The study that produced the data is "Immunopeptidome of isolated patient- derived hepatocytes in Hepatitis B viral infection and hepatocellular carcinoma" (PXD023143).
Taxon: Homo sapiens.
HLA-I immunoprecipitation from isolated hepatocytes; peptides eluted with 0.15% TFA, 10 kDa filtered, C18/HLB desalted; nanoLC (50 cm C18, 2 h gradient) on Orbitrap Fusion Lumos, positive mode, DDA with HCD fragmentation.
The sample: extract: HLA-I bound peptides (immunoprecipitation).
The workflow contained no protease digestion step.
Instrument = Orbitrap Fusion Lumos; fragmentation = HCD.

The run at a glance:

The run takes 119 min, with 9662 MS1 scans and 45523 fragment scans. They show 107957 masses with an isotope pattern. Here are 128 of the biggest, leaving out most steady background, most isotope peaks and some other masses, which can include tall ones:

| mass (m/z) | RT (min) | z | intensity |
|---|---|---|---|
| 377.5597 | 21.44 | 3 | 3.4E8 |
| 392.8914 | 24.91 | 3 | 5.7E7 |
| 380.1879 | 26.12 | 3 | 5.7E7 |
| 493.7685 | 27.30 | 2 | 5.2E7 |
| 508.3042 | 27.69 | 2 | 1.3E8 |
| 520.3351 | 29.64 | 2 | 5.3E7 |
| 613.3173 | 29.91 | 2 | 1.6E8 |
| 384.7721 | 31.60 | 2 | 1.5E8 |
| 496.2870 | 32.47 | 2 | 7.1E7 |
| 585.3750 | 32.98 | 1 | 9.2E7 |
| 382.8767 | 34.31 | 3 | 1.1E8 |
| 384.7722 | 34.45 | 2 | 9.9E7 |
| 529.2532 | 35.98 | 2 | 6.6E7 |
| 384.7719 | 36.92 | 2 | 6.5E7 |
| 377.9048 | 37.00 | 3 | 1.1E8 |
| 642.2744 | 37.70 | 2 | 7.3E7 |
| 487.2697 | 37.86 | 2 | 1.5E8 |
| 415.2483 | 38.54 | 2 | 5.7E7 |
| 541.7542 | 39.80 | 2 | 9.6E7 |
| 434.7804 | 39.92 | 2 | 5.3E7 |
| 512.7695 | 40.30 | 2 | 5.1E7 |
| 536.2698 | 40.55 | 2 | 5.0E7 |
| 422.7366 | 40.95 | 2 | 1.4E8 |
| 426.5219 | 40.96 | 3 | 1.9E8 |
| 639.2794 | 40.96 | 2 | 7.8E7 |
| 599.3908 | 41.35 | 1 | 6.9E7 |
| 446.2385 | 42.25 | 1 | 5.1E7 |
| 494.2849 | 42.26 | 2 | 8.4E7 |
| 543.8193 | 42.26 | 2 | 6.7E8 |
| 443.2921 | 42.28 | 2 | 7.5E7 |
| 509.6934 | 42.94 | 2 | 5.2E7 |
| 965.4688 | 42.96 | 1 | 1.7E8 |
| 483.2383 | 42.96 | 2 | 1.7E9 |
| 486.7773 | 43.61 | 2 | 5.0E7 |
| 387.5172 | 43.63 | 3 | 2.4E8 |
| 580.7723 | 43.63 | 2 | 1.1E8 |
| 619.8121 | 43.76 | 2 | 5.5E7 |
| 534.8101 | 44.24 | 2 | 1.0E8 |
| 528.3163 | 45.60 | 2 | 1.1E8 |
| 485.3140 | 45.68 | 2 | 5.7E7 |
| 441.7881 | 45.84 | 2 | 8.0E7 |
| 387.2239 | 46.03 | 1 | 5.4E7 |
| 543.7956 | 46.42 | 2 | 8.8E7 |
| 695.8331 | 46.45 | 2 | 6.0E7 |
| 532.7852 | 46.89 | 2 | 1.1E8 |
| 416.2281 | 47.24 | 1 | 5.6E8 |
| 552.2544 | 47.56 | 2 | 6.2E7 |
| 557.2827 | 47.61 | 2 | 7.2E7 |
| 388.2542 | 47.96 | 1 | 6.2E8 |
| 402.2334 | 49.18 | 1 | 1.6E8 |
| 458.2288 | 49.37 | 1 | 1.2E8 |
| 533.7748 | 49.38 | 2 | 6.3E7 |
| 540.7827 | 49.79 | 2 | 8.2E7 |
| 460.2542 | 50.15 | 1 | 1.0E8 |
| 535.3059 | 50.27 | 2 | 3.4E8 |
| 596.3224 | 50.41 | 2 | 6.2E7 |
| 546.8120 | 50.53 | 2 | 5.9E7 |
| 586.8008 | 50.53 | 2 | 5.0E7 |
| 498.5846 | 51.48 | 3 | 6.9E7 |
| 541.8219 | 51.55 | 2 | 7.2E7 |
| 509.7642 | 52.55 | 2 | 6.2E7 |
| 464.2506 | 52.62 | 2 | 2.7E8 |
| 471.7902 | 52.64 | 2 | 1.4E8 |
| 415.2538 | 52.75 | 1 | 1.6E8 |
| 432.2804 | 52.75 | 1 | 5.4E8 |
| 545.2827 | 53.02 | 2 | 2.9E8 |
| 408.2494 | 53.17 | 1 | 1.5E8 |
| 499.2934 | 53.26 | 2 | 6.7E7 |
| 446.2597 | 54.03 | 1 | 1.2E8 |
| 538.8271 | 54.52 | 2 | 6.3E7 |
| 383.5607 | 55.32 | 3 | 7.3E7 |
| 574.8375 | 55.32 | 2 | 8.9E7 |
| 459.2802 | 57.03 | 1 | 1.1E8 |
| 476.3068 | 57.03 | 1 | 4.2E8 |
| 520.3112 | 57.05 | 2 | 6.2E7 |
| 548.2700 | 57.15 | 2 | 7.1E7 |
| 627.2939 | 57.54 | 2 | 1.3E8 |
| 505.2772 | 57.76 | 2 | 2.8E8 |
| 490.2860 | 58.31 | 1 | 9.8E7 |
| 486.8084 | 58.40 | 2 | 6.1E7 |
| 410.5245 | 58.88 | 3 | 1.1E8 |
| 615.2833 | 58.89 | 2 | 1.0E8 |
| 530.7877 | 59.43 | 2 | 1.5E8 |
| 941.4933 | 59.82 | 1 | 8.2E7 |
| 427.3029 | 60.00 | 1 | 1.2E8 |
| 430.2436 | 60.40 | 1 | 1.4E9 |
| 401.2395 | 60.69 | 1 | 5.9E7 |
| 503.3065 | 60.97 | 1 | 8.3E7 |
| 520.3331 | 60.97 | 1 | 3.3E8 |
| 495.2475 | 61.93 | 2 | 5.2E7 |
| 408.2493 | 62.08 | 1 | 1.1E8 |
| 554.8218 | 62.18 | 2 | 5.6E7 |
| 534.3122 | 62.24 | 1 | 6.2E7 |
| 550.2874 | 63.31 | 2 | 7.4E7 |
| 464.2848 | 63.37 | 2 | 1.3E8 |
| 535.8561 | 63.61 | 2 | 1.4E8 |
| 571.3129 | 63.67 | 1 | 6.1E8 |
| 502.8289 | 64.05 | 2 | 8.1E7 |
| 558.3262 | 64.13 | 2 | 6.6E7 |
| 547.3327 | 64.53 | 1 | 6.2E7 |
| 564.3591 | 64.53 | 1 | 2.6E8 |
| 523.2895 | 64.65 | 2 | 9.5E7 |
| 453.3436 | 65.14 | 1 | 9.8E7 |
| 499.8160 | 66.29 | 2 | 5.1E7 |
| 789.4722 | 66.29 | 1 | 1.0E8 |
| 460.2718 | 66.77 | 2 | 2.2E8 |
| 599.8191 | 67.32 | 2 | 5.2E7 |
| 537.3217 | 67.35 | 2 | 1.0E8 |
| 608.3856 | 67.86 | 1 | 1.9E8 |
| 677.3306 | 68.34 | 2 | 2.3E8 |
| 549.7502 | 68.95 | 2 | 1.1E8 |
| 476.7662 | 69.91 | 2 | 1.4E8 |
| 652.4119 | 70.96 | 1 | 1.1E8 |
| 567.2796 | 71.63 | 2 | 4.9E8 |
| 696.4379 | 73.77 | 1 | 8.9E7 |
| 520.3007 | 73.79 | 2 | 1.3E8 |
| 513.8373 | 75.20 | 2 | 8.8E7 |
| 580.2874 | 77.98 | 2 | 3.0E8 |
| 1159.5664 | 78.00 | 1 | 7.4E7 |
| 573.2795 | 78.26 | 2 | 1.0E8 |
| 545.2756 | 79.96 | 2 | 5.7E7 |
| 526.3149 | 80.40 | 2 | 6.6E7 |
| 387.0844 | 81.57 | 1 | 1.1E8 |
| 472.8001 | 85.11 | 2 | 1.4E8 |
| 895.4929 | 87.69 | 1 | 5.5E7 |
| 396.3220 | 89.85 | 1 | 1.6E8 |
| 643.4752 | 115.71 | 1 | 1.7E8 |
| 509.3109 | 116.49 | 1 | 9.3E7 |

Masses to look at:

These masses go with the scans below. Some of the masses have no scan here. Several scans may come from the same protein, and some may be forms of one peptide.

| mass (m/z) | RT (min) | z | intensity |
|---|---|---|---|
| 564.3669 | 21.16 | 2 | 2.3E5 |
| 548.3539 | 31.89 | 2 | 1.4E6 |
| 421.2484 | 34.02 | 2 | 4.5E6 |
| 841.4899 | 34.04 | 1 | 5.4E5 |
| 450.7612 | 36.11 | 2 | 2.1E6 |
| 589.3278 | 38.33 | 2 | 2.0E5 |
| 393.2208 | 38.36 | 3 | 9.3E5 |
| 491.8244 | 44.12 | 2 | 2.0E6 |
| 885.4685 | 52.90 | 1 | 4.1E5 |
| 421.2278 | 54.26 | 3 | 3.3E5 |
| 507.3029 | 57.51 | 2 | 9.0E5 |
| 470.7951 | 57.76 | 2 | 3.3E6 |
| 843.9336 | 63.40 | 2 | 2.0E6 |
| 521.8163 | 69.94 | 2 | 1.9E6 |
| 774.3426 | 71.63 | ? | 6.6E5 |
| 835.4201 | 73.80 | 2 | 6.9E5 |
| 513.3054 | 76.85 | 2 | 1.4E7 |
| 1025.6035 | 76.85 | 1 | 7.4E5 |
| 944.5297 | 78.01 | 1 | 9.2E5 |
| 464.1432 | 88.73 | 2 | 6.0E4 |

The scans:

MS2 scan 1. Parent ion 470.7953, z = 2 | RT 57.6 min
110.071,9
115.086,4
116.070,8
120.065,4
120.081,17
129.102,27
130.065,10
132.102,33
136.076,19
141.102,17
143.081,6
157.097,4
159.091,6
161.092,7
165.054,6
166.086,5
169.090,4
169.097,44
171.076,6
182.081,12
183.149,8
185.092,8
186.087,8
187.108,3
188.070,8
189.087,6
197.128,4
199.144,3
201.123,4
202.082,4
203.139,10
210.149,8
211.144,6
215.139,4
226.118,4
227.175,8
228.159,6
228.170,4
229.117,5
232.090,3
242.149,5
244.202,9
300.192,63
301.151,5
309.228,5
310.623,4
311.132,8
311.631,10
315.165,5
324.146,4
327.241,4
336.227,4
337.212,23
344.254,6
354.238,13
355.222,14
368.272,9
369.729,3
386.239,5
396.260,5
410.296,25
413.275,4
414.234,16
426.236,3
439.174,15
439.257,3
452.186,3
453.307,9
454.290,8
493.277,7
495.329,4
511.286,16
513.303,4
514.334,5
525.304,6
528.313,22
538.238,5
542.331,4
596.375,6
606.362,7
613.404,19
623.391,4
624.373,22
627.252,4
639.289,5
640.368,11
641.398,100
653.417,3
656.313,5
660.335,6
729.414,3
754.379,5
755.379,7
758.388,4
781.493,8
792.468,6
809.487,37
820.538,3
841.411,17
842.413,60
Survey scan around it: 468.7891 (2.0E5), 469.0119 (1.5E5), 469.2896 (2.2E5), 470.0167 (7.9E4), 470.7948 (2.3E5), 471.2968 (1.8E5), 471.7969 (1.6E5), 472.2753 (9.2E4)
Candidate: KVVSNLPAI
Certainty: 99%
Peak labels:
132.10  y1
203.14  y2
211.14  b2-17
228.17  b2
300.19  y3
301.15  int VSN
309.23  b3-18
315.17  int SNL
327.24  b3
369.73  b7^2+
396.26  b4-18
413.28  y4
414.23  int VSNL
511.29  b5-17
528.31  b5
613.40  a6
623.39  b6-18
624.37  b6-17
641.40  b6
781.49  a8
792.47  b8-17
809.49  b8

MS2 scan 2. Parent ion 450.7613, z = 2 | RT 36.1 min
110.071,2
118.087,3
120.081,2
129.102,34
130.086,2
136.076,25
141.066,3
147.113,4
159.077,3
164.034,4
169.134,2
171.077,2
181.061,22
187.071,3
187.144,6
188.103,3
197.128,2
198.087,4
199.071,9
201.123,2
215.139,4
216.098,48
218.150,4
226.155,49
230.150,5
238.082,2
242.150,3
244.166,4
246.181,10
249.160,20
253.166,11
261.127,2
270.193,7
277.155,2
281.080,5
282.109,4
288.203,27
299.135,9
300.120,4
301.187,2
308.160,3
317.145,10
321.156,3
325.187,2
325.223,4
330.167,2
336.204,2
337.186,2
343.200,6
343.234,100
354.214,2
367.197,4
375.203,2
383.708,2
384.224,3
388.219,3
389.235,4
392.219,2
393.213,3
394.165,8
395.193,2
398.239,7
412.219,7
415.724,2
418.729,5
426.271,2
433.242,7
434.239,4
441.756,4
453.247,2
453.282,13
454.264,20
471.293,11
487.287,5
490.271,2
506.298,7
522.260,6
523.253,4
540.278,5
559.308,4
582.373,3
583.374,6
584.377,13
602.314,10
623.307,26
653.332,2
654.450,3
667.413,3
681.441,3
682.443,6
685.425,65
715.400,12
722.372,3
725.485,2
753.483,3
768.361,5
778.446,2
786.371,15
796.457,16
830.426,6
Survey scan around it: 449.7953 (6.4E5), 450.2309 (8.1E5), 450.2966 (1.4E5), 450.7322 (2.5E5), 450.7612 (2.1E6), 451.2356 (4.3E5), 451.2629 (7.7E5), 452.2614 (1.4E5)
Candidate: SQTIQPKV
Certainty: 99%
Peak labels:
118.09  y1
187.14  int TI-28
188.10  a2
197.13  int TI-18
198.09  b2-18
199.07  b2-17
215.14  int TI
216.10  b2
226.16  int PK
242.15  int IQ
246.18  y2
299.14  b3-18
300.12  b3-17
317.15  b3
325.19  int QTI-18
325.22  y3-18
343.20  int QTI
343.23  y3
354.21  int QPK
383.71  b7-17^2+
392.22  b7^2+
398.24  y7-18^2+
412.22  b4-18
441.76  precursor-18^2+
453.28  y4-18
454.26  y4-17
471.29  y4
540.28  b5-18
584.38  y5
667.41  y6-18
685.43  y6
796.46  y7-17

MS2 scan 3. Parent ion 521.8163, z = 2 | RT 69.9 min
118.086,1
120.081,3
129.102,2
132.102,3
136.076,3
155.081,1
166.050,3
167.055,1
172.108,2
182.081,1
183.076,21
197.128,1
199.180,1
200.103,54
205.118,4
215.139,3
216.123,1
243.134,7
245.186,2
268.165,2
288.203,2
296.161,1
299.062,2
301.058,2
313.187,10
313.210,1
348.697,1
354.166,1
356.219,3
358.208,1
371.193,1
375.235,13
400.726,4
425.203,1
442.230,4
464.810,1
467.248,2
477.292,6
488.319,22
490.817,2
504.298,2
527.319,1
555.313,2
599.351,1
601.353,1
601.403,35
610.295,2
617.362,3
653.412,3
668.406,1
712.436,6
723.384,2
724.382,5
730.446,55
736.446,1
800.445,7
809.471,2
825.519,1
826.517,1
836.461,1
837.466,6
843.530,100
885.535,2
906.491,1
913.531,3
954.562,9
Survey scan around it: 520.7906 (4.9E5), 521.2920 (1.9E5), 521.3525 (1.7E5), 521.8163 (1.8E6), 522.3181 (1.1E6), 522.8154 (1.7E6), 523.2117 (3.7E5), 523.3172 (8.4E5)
Candidate: AQLELISRI
Certainty: 65%
Other possibilities: AQLELISRL [35%]
Leucine and isoleucine cannot be told apart here.
Peak labels for the leading candidate:
132.10  y1
172.11  a2
183.08  b2-17
200.10  b2
215.14  int LE-28
243.13  int LE
288.20  y2
296.16  b3-17
313.19  b3
356.22  int LEL
358.21  y3-17
371.19  int QLE
375.24  y3
425.20  b4-17
442.23  b4
477.29  y8-18^2+
488.32  y4
527.32  a5
555.31  b5
601.40  y5
712.44  y6-18
730.45  y6
825.52  y7-18
843.53  y7
954.56  y8-17

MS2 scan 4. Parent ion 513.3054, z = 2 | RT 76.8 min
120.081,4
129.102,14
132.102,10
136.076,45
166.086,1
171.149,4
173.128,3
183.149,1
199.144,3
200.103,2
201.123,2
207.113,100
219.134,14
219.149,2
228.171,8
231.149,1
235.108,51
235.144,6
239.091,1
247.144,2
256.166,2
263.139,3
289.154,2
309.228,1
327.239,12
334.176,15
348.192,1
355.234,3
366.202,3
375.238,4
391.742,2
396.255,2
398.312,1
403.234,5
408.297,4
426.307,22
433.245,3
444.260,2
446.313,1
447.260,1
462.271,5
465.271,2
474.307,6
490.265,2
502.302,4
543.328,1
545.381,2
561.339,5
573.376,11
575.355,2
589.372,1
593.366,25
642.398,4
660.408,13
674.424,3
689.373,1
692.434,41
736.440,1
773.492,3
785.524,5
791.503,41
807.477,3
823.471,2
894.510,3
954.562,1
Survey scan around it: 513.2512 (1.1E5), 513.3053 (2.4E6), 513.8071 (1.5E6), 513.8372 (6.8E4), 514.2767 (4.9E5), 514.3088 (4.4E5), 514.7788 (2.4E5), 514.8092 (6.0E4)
Candidate: AYVVKVFSL
Certainty: 99%
Peak labels:
120.08  imm(F)
132.10  y1
136.08  imm(Y)
171.15  int VV-28
199.14  int VV
201.12  y2-18
207.11  a2
219.13  y2
219.15  int VF-28
228.17  int VK
235.11  b2
235.14  int YV-28
247.14  int VF
263.14  int YV
327.24  int VVK
334.18  b3
348.19  y3-18
366.20  y3
375.24  int KVF
396.26  y7^2+
426.31  int VVKV
433.25  b4
447.26  y4-18
462.27  int KVFS
465.27  y4
474.31  int VKVF
543.33  b5-18
561.34  b5
575.36  y5-18
593.37  y5
642.40  b6-18
660.41  b6
674.42  y6-18
692.43  y6
773.49  y7-18
791.50  y7
807.48  b7
894.51  b8
954.56  y8

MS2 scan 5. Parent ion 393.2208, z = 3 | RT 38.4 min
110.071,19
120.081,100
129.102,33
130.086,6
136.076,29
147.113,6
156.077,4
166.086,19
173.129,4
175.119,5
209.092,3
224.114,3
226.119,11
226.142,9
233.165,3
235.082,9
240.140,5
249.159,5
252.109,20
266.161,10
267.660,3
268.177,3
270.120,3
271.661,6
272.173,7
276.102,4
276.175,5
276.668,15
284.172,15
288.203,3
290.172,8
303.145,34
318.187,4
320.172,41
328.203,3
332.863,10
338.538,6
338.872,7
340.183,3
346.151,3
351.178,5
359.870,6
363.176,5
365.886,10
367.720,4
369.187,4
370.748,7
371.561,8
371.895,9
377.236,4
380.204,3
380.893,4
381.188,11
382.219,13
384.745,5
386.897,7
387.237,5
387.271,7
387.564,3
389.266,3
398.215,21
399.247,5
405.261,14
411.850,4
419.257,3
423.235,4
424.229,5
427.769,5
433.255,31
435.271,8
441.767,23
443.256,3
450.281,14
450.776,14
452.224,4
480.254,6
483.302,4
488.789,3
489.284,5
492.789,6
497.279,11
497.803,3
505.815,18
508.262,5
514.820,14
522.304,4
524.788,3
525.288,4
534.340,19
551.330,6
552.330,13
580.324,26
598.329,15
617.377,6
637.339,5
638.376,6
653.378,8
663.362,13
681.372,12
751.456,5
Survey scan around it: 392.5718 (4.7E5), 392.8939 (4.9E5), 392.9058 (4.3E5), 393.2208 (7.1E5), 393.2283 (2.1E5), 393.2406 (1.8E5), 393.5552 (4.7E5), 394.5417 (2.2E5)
Candidate: YRIFTVNHK
Certainty: 99%
Peak labels:
110.07  imm(H)
120.08  imm(F)
129.10  y1-18
130.09  y1-17
136.08  imm(Y)
147.11  y1
224.11  int NH-28
252.11  int NH
266.16  y2-18
284.17  y2
303.15  b2-17
320.17  b2
351.18  int VNH
380.20  y3-18
381.19  y3-17
398.22  y3
405.26  a3
433.26  b3
452.22  int TVNH
480.25  y4-17
497.28  y4
552.33  a4
580.32  b4
598.33  y5
653.38  a5
663.36  b5-18
681.37  b5

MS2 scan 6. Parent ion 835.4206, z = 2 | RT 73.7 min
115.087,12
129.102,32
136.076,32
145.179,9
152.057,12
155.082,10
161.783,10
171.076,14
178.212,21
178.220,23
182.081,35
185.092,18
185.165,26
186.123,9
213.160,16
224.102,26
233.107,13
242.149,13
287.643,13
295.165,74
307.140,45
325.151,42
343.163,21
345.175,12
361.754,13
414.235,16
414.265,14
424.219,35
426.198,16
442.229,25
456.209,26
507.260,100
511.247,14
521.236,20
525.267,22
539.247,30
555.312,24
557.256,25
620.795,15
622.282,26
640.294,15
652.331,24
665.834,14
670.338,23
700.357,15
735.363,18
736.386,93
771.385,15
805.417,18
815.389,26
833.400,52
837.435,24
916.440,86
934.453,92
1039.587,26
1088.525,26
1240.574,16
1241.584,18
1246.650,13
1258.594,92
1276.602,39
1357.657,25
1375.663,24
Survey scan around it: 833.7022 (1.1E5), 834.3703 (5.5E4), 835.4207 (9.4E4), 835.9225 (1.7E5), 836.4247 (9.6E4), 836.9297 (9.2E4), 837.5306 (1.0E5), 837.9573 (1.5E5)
Candidate: [Gln->pyro-Glu]-QTDKTIYTPGSTVLY
Certainty: 99%
Peak labels:
136.08  imm(Y)
155.08  int PG
182.08  y1
185.09  a2
185.17  int VL-28
213.16  int VL
295.17  y2
343.16  int TPGS
345.18  int TDK
442.23  int PGSTV
456.21  b4
539.25  b5-18
555.31  int PGSTVL
557.26  b5
652.33  b6-18
670.34  b6
736.39  y7
771.39  y14-17^2+
815.39  b7-18
833.40  b7
837.44  y8
916.44  b8-18
934.45  b8
1088.53  b10
1258.59  b12-18
1276.60  b12
1357.66  b13-18
1375.66  b13

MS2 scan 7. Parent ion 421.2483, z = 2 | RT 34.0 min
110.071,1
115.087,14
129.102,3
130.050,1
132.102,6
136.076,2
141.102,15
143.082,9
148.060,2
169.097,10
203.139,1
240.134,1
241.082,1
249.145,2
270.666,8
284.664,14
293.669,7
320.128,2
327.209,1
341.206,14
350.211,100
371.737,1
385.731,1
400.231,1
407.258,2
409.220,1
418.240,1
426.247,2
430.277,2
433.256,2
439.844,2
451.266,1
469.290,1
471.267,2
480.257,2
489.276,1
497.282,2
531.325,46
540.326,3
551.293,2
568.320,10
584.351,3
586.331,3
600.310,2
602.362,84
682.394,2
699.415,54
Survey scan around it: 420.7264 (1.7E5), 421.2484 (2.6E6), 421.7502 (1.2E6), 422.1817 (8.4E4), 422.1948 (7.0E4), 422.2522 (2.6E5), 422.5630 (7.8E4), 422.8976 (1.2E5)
Candidate: AAPATRAAL
Certainty: 99%
Peak labels:
115.09  a2
132.10  y1
141.10  int AP-28
143.08  b2
169.10  int AP
203.14  y2
240.13  b3
284.66  b6^2+
341.21  y7-18^2+
350.21  y7^2+
385.73  y8^2+
400.23  int ATRA
426.25  int PATR
430.28  y4
497.28  int PATRA
531.33  y5
540.33  a6
551.29  b6-17
568.32  b6
584.35  y6-18
602.36  y6
682.39  y7-17
699.42  y7

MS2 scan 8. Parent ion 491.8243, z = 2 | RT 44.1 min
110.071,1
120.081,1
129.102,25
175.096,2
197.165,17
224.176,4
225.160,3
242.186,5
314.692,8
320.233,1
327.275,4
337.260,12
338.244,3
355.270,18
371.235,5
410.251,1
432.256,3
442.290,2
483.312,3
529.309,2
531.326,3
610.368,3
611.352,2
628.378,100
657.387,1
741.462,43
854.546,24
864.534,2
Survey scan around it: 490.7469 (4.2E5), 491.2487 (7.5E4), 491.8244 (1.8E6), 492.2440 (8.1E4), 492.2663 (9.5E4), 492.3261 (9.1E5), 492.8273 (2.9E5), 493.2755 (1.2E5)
Candidate: KLLPVGRTV
Certainty: 99%
Peak labels:
224.18  b2-18
225.16  b2-17
242.19  b2
314.69  y6^2+
327.28  a3
337.26  b3-18
338.24  b3-17
355.27  b3
371.24  y7^2+
410.25  int PVGR
432.26  y4
483.31  precursor-17^2+
531.33  y5
610.37  y6-18
611.35  y6-17
628.38  y6
741.46  y7
854.55  y8

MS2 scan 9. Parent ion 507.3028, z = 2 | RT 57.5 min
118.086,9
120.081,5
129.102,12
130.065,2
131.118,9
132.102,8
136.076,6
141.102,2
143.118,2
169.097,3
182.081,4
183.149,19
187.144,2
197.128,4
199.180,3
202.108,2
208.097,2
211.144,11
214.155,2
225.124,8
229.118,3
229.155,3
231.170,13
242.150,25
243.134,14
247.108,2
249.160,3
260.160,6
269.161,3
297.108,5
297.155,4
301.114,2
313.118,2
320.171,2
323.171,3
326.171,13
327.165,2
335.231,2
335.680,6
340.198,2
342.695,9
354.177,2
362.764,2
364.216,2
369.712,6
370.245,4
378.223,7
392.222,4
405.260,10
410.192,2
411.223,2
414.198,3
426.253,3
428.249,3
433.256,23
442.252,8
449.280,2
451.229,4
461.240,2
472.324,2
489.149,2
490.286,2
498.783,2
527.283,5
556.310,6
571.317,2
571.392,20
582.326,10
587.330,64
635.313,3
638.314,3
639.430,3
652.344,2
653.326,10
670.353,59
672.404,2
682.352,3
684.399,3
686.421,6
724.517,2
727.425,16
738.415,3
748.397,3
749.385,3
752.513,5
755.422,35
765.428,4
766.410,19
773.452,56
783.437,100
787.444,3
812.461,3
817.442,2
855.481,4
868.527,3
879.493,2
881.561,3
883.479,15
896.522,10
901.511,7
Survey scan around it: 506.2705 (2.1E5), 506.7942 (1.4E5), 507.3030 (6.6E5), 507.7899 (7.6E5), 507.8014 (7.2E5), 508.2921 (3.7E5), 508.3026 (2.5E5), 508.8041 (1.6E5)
Candidate: KQIGENLIV
Certainty: 99%
Peak labels:
118.09  y1
231.17  y2
301.11  int GEN
327.17  b6-17^2+
335.68  b6^2+
370.25  b3
392.22  b7^2+
414.20  int IGEN
556.31  b5
652.34  b6-18
653.33  b6-17
670.35  b6
765.43  b7-18
766.41  b7-17
783.44  b7
868.53  a8
879.49  b8-17
896.52  b8

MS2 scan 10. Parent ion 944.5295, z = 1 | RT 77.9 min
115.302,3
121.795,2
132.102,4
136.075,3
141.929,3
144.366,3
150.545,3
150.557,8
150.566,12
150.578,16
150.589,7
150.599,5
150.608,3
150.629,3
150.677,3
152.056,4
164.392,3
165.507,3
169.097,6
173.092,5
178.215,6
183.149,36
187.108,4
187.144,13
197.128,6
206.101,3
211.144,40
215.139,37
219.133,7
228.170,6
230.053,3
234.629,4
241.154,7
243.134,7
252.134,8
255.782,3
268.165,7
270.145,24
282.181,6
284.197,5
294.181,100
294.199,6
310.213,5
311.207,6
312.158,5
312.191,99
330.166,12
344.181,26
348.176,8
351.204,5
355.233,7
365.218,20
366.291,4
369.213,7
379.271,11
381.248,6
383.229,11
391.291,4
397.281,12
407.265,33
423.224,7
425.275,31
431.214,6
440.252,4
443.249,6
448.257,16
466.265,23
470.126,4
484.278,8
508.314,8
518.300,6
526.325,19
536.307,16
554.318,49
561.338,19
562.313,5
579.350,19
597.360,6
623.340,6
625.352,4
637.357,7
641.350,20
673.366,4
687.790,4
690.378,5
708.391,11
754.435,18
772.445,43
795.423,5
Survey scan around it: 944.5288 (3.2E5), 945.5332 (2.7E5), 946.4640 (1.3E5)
Candidate: TAPLTLESL
Certainty: 95%
Peak labels:
132.10  y1
173.09  b2
219.13  y2
270.15  b3
282.18  int APL
294.18  int PLT-18
312.19  int PLT
330.17  y3-18
344.18  int TLE
348.18  y3
355.23  a4
365.22  b4-18
383.23  b4
425.28  int PLTL
431.21  int TLES
443.25  y4-18
466.27  b5-18
484.28  b5
554.32  int PLTLE
562.31  y5
579.35  b6-18
597.36  b6
641.35  int PLTLES
708.39  b7-18
754.44  y7-18
772.45  y7
795.42  b8-18

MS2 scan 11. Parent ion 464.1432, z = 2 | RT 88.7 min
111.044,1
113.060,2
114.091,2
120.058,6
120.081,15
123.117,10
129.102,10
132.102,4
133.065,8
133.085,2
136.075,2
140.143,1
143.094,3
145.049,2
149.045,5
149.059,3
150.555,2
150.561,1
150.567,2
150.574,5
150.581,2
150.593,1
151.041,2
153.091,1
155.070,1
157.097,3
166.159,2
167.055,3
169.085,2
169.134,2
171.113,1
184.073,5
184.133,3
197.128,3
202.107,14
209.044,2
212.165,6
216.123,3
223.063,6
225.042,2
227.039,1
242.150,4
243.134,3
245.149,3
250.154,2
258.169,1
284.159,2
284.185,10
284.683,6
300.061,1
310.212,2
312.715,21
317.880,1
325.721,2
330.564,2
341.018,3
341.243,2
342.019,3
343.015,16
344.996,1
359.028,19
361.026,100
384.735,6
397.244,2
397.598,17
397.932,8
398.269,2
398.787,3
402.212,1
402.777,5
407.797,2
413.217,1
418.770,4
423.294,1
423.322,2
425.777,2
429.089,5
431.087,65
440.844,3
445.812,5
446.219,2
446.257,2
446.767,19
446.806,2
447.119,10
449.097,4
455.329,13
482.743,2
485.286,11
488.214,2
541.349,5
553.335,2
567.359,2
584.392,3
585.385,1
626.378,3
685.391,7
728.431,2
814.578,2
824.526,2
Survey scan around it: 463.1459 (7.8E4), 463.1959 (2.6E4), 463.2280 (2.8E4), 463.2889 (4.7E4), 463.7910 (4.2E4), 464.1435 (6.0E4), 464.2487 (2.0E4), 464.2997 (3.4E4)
Candidate: unidentified

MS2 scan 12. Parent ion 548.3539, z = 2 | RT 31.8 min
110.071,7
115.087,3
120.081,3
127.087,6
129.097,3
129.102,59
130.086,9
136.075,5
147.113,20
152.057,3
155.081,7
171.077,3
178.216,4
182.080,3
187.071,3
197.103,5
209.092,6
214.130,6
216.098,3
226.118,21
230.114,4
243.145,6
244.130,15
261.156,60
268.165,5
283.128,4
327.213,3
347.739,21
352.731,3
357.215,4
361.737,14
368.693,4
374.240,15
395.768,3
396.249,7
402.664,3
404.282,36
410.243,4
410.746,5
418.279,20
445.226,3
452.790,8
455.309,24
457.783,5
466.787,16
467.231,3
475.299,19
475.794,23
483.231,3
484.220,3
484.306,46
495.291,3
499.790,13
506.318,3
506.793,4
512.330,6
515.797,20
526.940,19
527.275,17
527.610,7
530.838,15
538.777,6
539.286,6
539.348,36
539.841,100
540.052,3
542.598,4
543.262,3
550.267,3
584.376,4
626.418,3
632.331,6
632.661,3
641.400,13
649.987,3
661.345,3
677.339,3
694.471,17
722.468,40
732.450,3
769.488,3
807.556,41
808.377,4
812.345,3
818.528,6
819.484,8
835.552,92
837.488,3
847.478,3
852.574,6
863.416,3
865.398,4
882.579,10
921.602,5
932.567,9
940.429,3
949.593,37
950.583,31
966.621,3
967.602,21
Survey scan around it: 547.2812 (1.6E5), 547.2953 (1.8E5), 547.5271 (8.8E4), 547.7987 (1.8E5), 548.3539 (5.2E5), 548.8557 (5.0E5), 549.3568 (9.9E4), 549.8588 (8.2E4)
Candidate: GRLKGPLLNK
Certainty: 99%
Peak labels:
127.09  int GP-28
129.10  y1-18
130.09  y1-17
147.11  y1
155.08  int GP
197.10  b2-17
214.13  b2
243.15  y2-18
244.13  y2-17
261.16  y2
268.17  int GPL
327.21  b3
352.73  b7-18^2+
357.22  y3-17
361.74  b7^2+
374.24  y3
418.28  b8^2+
455.31  b4
466.79  b9-17^2+
475.30  b9^2+
512.33  b5
539.35  precursor-18^2+
539.84  precursor-17^2+
584.38  y5
641.40  y6
694.47  a7
722.47  b7
769.49  y7
807.56  a8
818.53  b8-17
835.55  b8
882.58  y8
921.60  a9
932.57  b9-17
949.59  b9

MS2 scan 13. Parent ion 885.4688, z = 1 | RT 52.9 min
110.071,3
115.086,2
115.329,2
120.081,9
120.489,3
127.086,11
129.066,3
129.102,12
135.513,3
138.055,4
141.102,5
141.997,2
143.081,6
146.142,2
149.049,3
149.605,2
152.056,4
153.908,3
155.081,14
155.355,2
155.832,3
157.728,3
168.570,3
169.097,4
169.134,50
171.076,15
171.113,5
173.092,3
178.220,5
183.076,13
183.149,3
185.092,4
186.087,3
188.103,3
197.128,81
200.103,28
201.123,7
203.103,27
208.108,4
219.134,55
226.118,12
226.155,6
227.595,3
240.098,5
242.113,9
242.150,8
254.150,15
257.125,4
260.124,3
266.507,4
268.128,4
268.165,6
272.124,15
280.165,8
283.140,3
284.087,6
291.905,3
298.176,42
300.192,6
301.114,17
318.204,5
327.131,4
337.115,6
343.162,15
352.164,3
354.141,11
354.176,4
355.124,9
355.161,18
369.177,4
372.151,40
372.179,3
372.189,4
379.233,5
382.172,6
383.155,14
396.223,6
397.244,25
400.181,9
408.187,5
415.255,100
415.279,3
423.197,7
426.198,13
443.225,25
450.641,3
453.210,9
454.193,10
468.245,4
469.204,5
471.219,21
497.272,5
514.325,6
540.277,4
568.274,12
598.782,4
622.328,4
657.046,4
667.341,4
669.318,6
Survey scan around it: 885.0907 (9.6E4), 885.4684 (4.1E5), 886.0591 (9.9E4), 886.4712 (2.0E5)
Candidate: AQGDVPVTV
Certainty: 99%
Peak labels:
200.10  b2
201.12  y2-18
219.13  y2
257.13  b3
272.12  int GDV
280.17  int PVT-18
298.18  int PVT
300.19  y3-18
301.11  int QGD
318.20  y3
354.14  b4-18
355.12  b4-17
369.18  int GDVP
372.15  b4
397.24  y4-18
400.18  int QGDV
415.26  y4
443.23  a5
453.21  b5-18
454.19  b5-17
471.22  b5
514.33  y5
540.28  a6
568.27  b6
667.34  b7

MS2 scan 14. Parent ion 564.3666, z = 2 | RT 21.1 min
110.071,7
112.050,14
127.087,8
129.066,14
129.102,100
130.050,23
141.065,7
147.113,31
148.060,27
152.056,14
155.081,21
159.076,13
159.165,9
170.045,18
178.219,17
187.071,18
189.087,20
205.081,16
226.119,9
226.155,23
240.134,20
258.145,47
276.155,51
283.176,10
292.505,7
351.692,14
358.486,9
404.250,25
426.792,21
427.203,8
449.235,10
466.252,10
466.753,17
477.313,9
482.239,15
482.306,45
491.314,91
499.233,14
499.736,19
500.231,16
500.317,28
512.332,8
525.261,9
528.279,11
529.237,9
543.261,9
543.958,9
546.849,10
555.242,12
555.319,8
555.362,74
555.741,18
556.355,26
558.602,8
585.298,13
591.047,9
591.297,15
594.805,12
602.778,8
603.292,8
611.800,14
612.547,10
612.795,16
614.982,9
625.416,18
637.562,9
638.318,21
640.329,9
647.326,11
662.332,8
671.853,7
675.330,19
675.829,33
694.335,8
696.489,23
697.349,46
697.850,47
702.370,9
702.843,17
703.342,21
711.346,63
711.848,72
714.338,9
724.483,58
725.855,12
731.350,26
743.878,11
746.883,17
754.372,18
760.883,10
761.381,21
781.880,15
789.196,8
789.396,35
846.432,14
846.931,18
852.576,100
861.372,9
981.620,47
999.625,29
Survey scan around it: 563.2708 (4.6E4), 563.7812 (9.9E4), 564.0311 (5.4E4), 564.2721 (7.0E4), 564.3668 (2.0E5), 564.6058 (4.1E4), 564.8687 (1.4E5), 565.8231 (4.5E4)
Candidate: KRLNLVKEK
Certainty: 75%
Other possibilities: KPRKTLKEK [15%]
Another sequence also explains some of the peaks.
Peak labels for the leading candidate:
129.10  y1-18
147.11  y1
258.15  y2-18
276.16  y2
404.25  y3
426.79  b7^2+
482.31  b8-18^2+
491.31  b8^2+
500.32  y8^2+
512.33  b4
555.36  precursor-18^2+
625.42  b5
696.49  a6
724.48  b6
852.58  b7
981.62  b8
999.63  y8

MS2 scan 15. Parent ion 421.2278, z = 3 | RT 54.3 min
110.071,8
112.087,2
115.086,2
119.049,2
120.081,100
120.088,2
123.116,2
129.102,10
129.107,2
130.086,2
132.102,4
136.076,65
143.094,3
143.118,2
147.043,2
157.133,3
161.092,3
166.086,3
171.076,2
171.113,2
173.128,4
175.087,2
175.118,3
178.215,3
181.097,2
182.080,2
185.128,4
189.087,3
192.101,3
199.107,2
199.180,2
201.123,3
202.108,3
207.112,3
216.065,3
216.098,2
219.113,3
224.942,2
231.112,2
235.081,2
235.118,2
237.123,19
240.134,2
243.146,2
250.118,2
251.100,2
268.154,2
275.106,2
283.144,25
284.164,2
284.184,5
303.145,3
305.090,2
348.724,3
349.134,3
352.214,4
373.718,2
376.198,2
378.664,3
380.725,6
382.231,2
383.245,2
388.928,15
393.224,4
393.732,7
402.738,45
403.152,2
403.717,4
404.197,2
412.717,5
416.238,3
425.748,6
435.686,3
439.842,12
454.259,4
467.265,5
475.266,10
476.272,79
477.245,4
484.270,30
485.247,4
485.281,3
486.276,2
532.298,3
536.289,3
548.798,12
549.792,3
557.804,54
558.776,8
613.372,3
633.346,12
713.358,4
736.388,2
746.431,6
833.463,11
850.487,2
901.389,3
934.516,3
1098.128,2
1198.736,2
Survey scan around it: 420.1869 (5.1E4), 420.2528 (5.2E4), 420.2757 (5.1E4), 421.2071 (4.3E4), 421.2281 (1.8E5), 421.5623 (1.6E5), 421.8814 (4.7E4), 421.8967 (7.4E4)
Candidate: FYTSITRARF
Certainty: 99%
Peak labels:
112.09  imm(R-17)
120.08  imm(F)
136.08  imm(Y)
161.09  int TS-28
166.09  y1
171.08  int TS-18
173.13  int SI-28
189.09  int TS
201.12  int SI
283.14  a2
373.72  y6-17^2+
376.20  y3-17
382.23  y6^2+
393.22  y3
425.75  y7^2+
467.27  y8-18^2+
476.27  y8^2+
532.30  y4-17
548.80  b9^2+
557.80  y9^2+
633.35  y5-17
746.43  y6-17
833.46  y7-17
850.49  y7
934.52  y8-17

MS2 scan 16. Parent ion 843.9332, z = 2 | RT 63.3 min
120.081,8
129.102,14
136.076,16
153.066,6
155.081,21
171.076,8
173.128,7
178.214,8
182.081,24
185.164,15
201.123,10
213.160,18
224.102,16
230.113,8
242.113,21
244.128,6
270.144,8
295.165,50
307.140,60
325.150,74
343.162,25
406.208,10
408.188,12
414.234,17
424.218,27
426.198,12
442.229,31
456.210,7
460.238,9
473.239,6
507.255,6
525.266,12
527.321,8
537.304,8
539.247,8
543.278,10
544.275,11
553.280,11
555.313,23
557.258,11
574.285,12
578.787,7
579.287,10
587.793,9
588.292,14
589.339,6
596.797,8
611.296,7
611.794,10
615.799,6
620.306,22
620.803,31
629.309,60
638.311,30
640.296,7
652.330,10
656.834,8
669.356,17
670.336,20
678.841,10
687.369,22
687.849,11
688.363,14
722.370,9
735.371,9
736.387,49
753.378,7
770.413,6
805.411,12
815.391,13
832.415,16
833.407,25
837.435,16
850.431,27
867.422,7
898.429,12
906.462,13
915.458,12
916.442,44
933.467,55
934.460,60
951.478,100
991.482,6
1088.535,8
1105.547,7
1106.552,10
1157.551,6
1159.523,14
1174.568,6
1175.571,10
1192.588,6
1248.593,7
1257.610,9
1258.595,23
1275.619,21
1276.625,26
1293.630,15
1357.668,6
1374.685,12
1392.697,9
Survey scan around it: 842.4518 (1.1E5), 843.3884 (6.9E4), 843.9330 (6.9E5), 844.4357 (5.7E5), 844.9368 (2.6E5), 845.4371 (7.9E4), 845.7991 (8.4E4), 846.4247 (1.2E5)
Compared with scan 6, the neutral mass is about 17.03 Da heavier. The peaks in common include that scan's y1, y2, y7 and y8. Shifted by that mass: that scan's b4 to 473.24, b5 to 574.29, b6 to 687.37, b7 to 850.43, b8 to 951.48.
Candidate: QTDKTIYTPGSTVLY
Certainty: 99%
Peak labels:
136.08  imm(Y)
155.08  int PG
173.13  int TV-28
182.08  y1
185.16  int VL-28
201.12  int TV
213.16  int VL
224.10  int PGS-18
230.11  b2
242.11  int PGS
244.13  int DK
295.17  y2
343.16  int TPGS
442.23  int PGSTV
456.21  b4-17
473.24  b4
544.28  b10-18^2+
553.28  b10^2+
555.31  int PGSTVL
557.26  b5-17
574.29  b5
587.79  b11-18^2+
596.80  b11^2+
638.31  b12-18^2+
669.36  b6-18
670.34  b6-17
687.37  b6
687.85  b13-18^2+
736.39  y7
832.42  b7-18
833.41  b7-17
837.44  y8
850.43  b7
933.47  b8-18
934.46  b8-17
951.48  b8
1088.54  b10-17
1105.55  b10
1106.55  b10 iso1
1174.57  b11-18
1192.59  b11
1275.62  b12-18
1276.63  b12-18 iso1
1293.63  b12
1374.69  b13-18
1392.70  b13

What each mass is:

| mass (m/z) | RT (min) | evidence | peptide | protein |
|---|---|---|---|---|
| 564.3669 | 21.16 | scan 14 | KRLNLVKEK (uncertain) | SLC15A4, if the peptide is right |
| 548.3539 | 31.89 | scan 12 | GRLKGPLLNK | C3 |
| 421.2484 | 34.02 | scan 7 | AAPATRAAL | SLC15A4 |
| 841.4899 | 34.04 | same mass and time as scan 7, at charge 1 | AAPATRAAL | SLC15A4 |
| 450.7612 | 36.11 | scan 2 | SQTIQPKV | CDK13 |
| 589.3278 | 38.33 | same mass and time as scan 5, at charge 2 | YRIFTVNHK | C3 |
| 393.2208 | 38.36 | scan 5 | YRIFTVNHK | C3 |
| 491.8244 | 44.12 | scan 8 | KLLPVGRTV | C3 |
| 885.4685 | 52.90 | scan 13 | AQGDVPVTV | C3 |
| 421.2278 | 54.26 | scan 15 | FYTSITRARF | HSPA8 (or a close relative) |
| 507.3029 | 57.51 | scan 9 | KQIGENLIV | DPYSL2 (or a close relative) |
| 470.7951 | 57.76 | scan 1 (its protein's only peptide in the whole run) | KVVSNLPAI | MPHOSPH10 (rests on one peptide) |
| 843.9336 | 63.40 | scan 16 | QTDKTIYTPGSTVLY | C3 |
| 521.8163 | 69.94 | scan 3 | AQLELISRI (I or L uncertain) | CDK13 (or a close relative) |
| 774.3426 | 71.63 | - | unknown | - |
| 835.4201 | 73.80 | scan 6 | [Gln->pyro-Glu]-QTDKTIYTPGSTVLY | C3 |
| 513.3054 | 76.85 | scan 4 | AYVVKVFSL | C3 |
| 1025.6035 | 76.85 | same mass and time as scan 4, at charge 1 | AYVVKVFSL | C3 |
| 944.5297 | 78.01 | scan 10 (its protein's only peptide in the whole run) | TAPLTLESL | FBXO3 (rests on one peptide) |
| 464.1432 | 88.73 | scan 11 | unknown | - |

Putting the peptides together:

- Scans 2 and 3: 2 peptides of Cyclin-dependent kinase 13 (CDK13, Q14004). These scans cover residues 921-929 and 1163-1170 of its 1512 residues. 1 of the peptides could also come from a close relative.
- Scans 4, 5, 6, 8, 12, 13 and 16: 6 peptides of Complement C3 (C3, P01024). These scans cover residues 49-57, 133-163, 1080-1088 and 1200-1209 of its 1663 residues.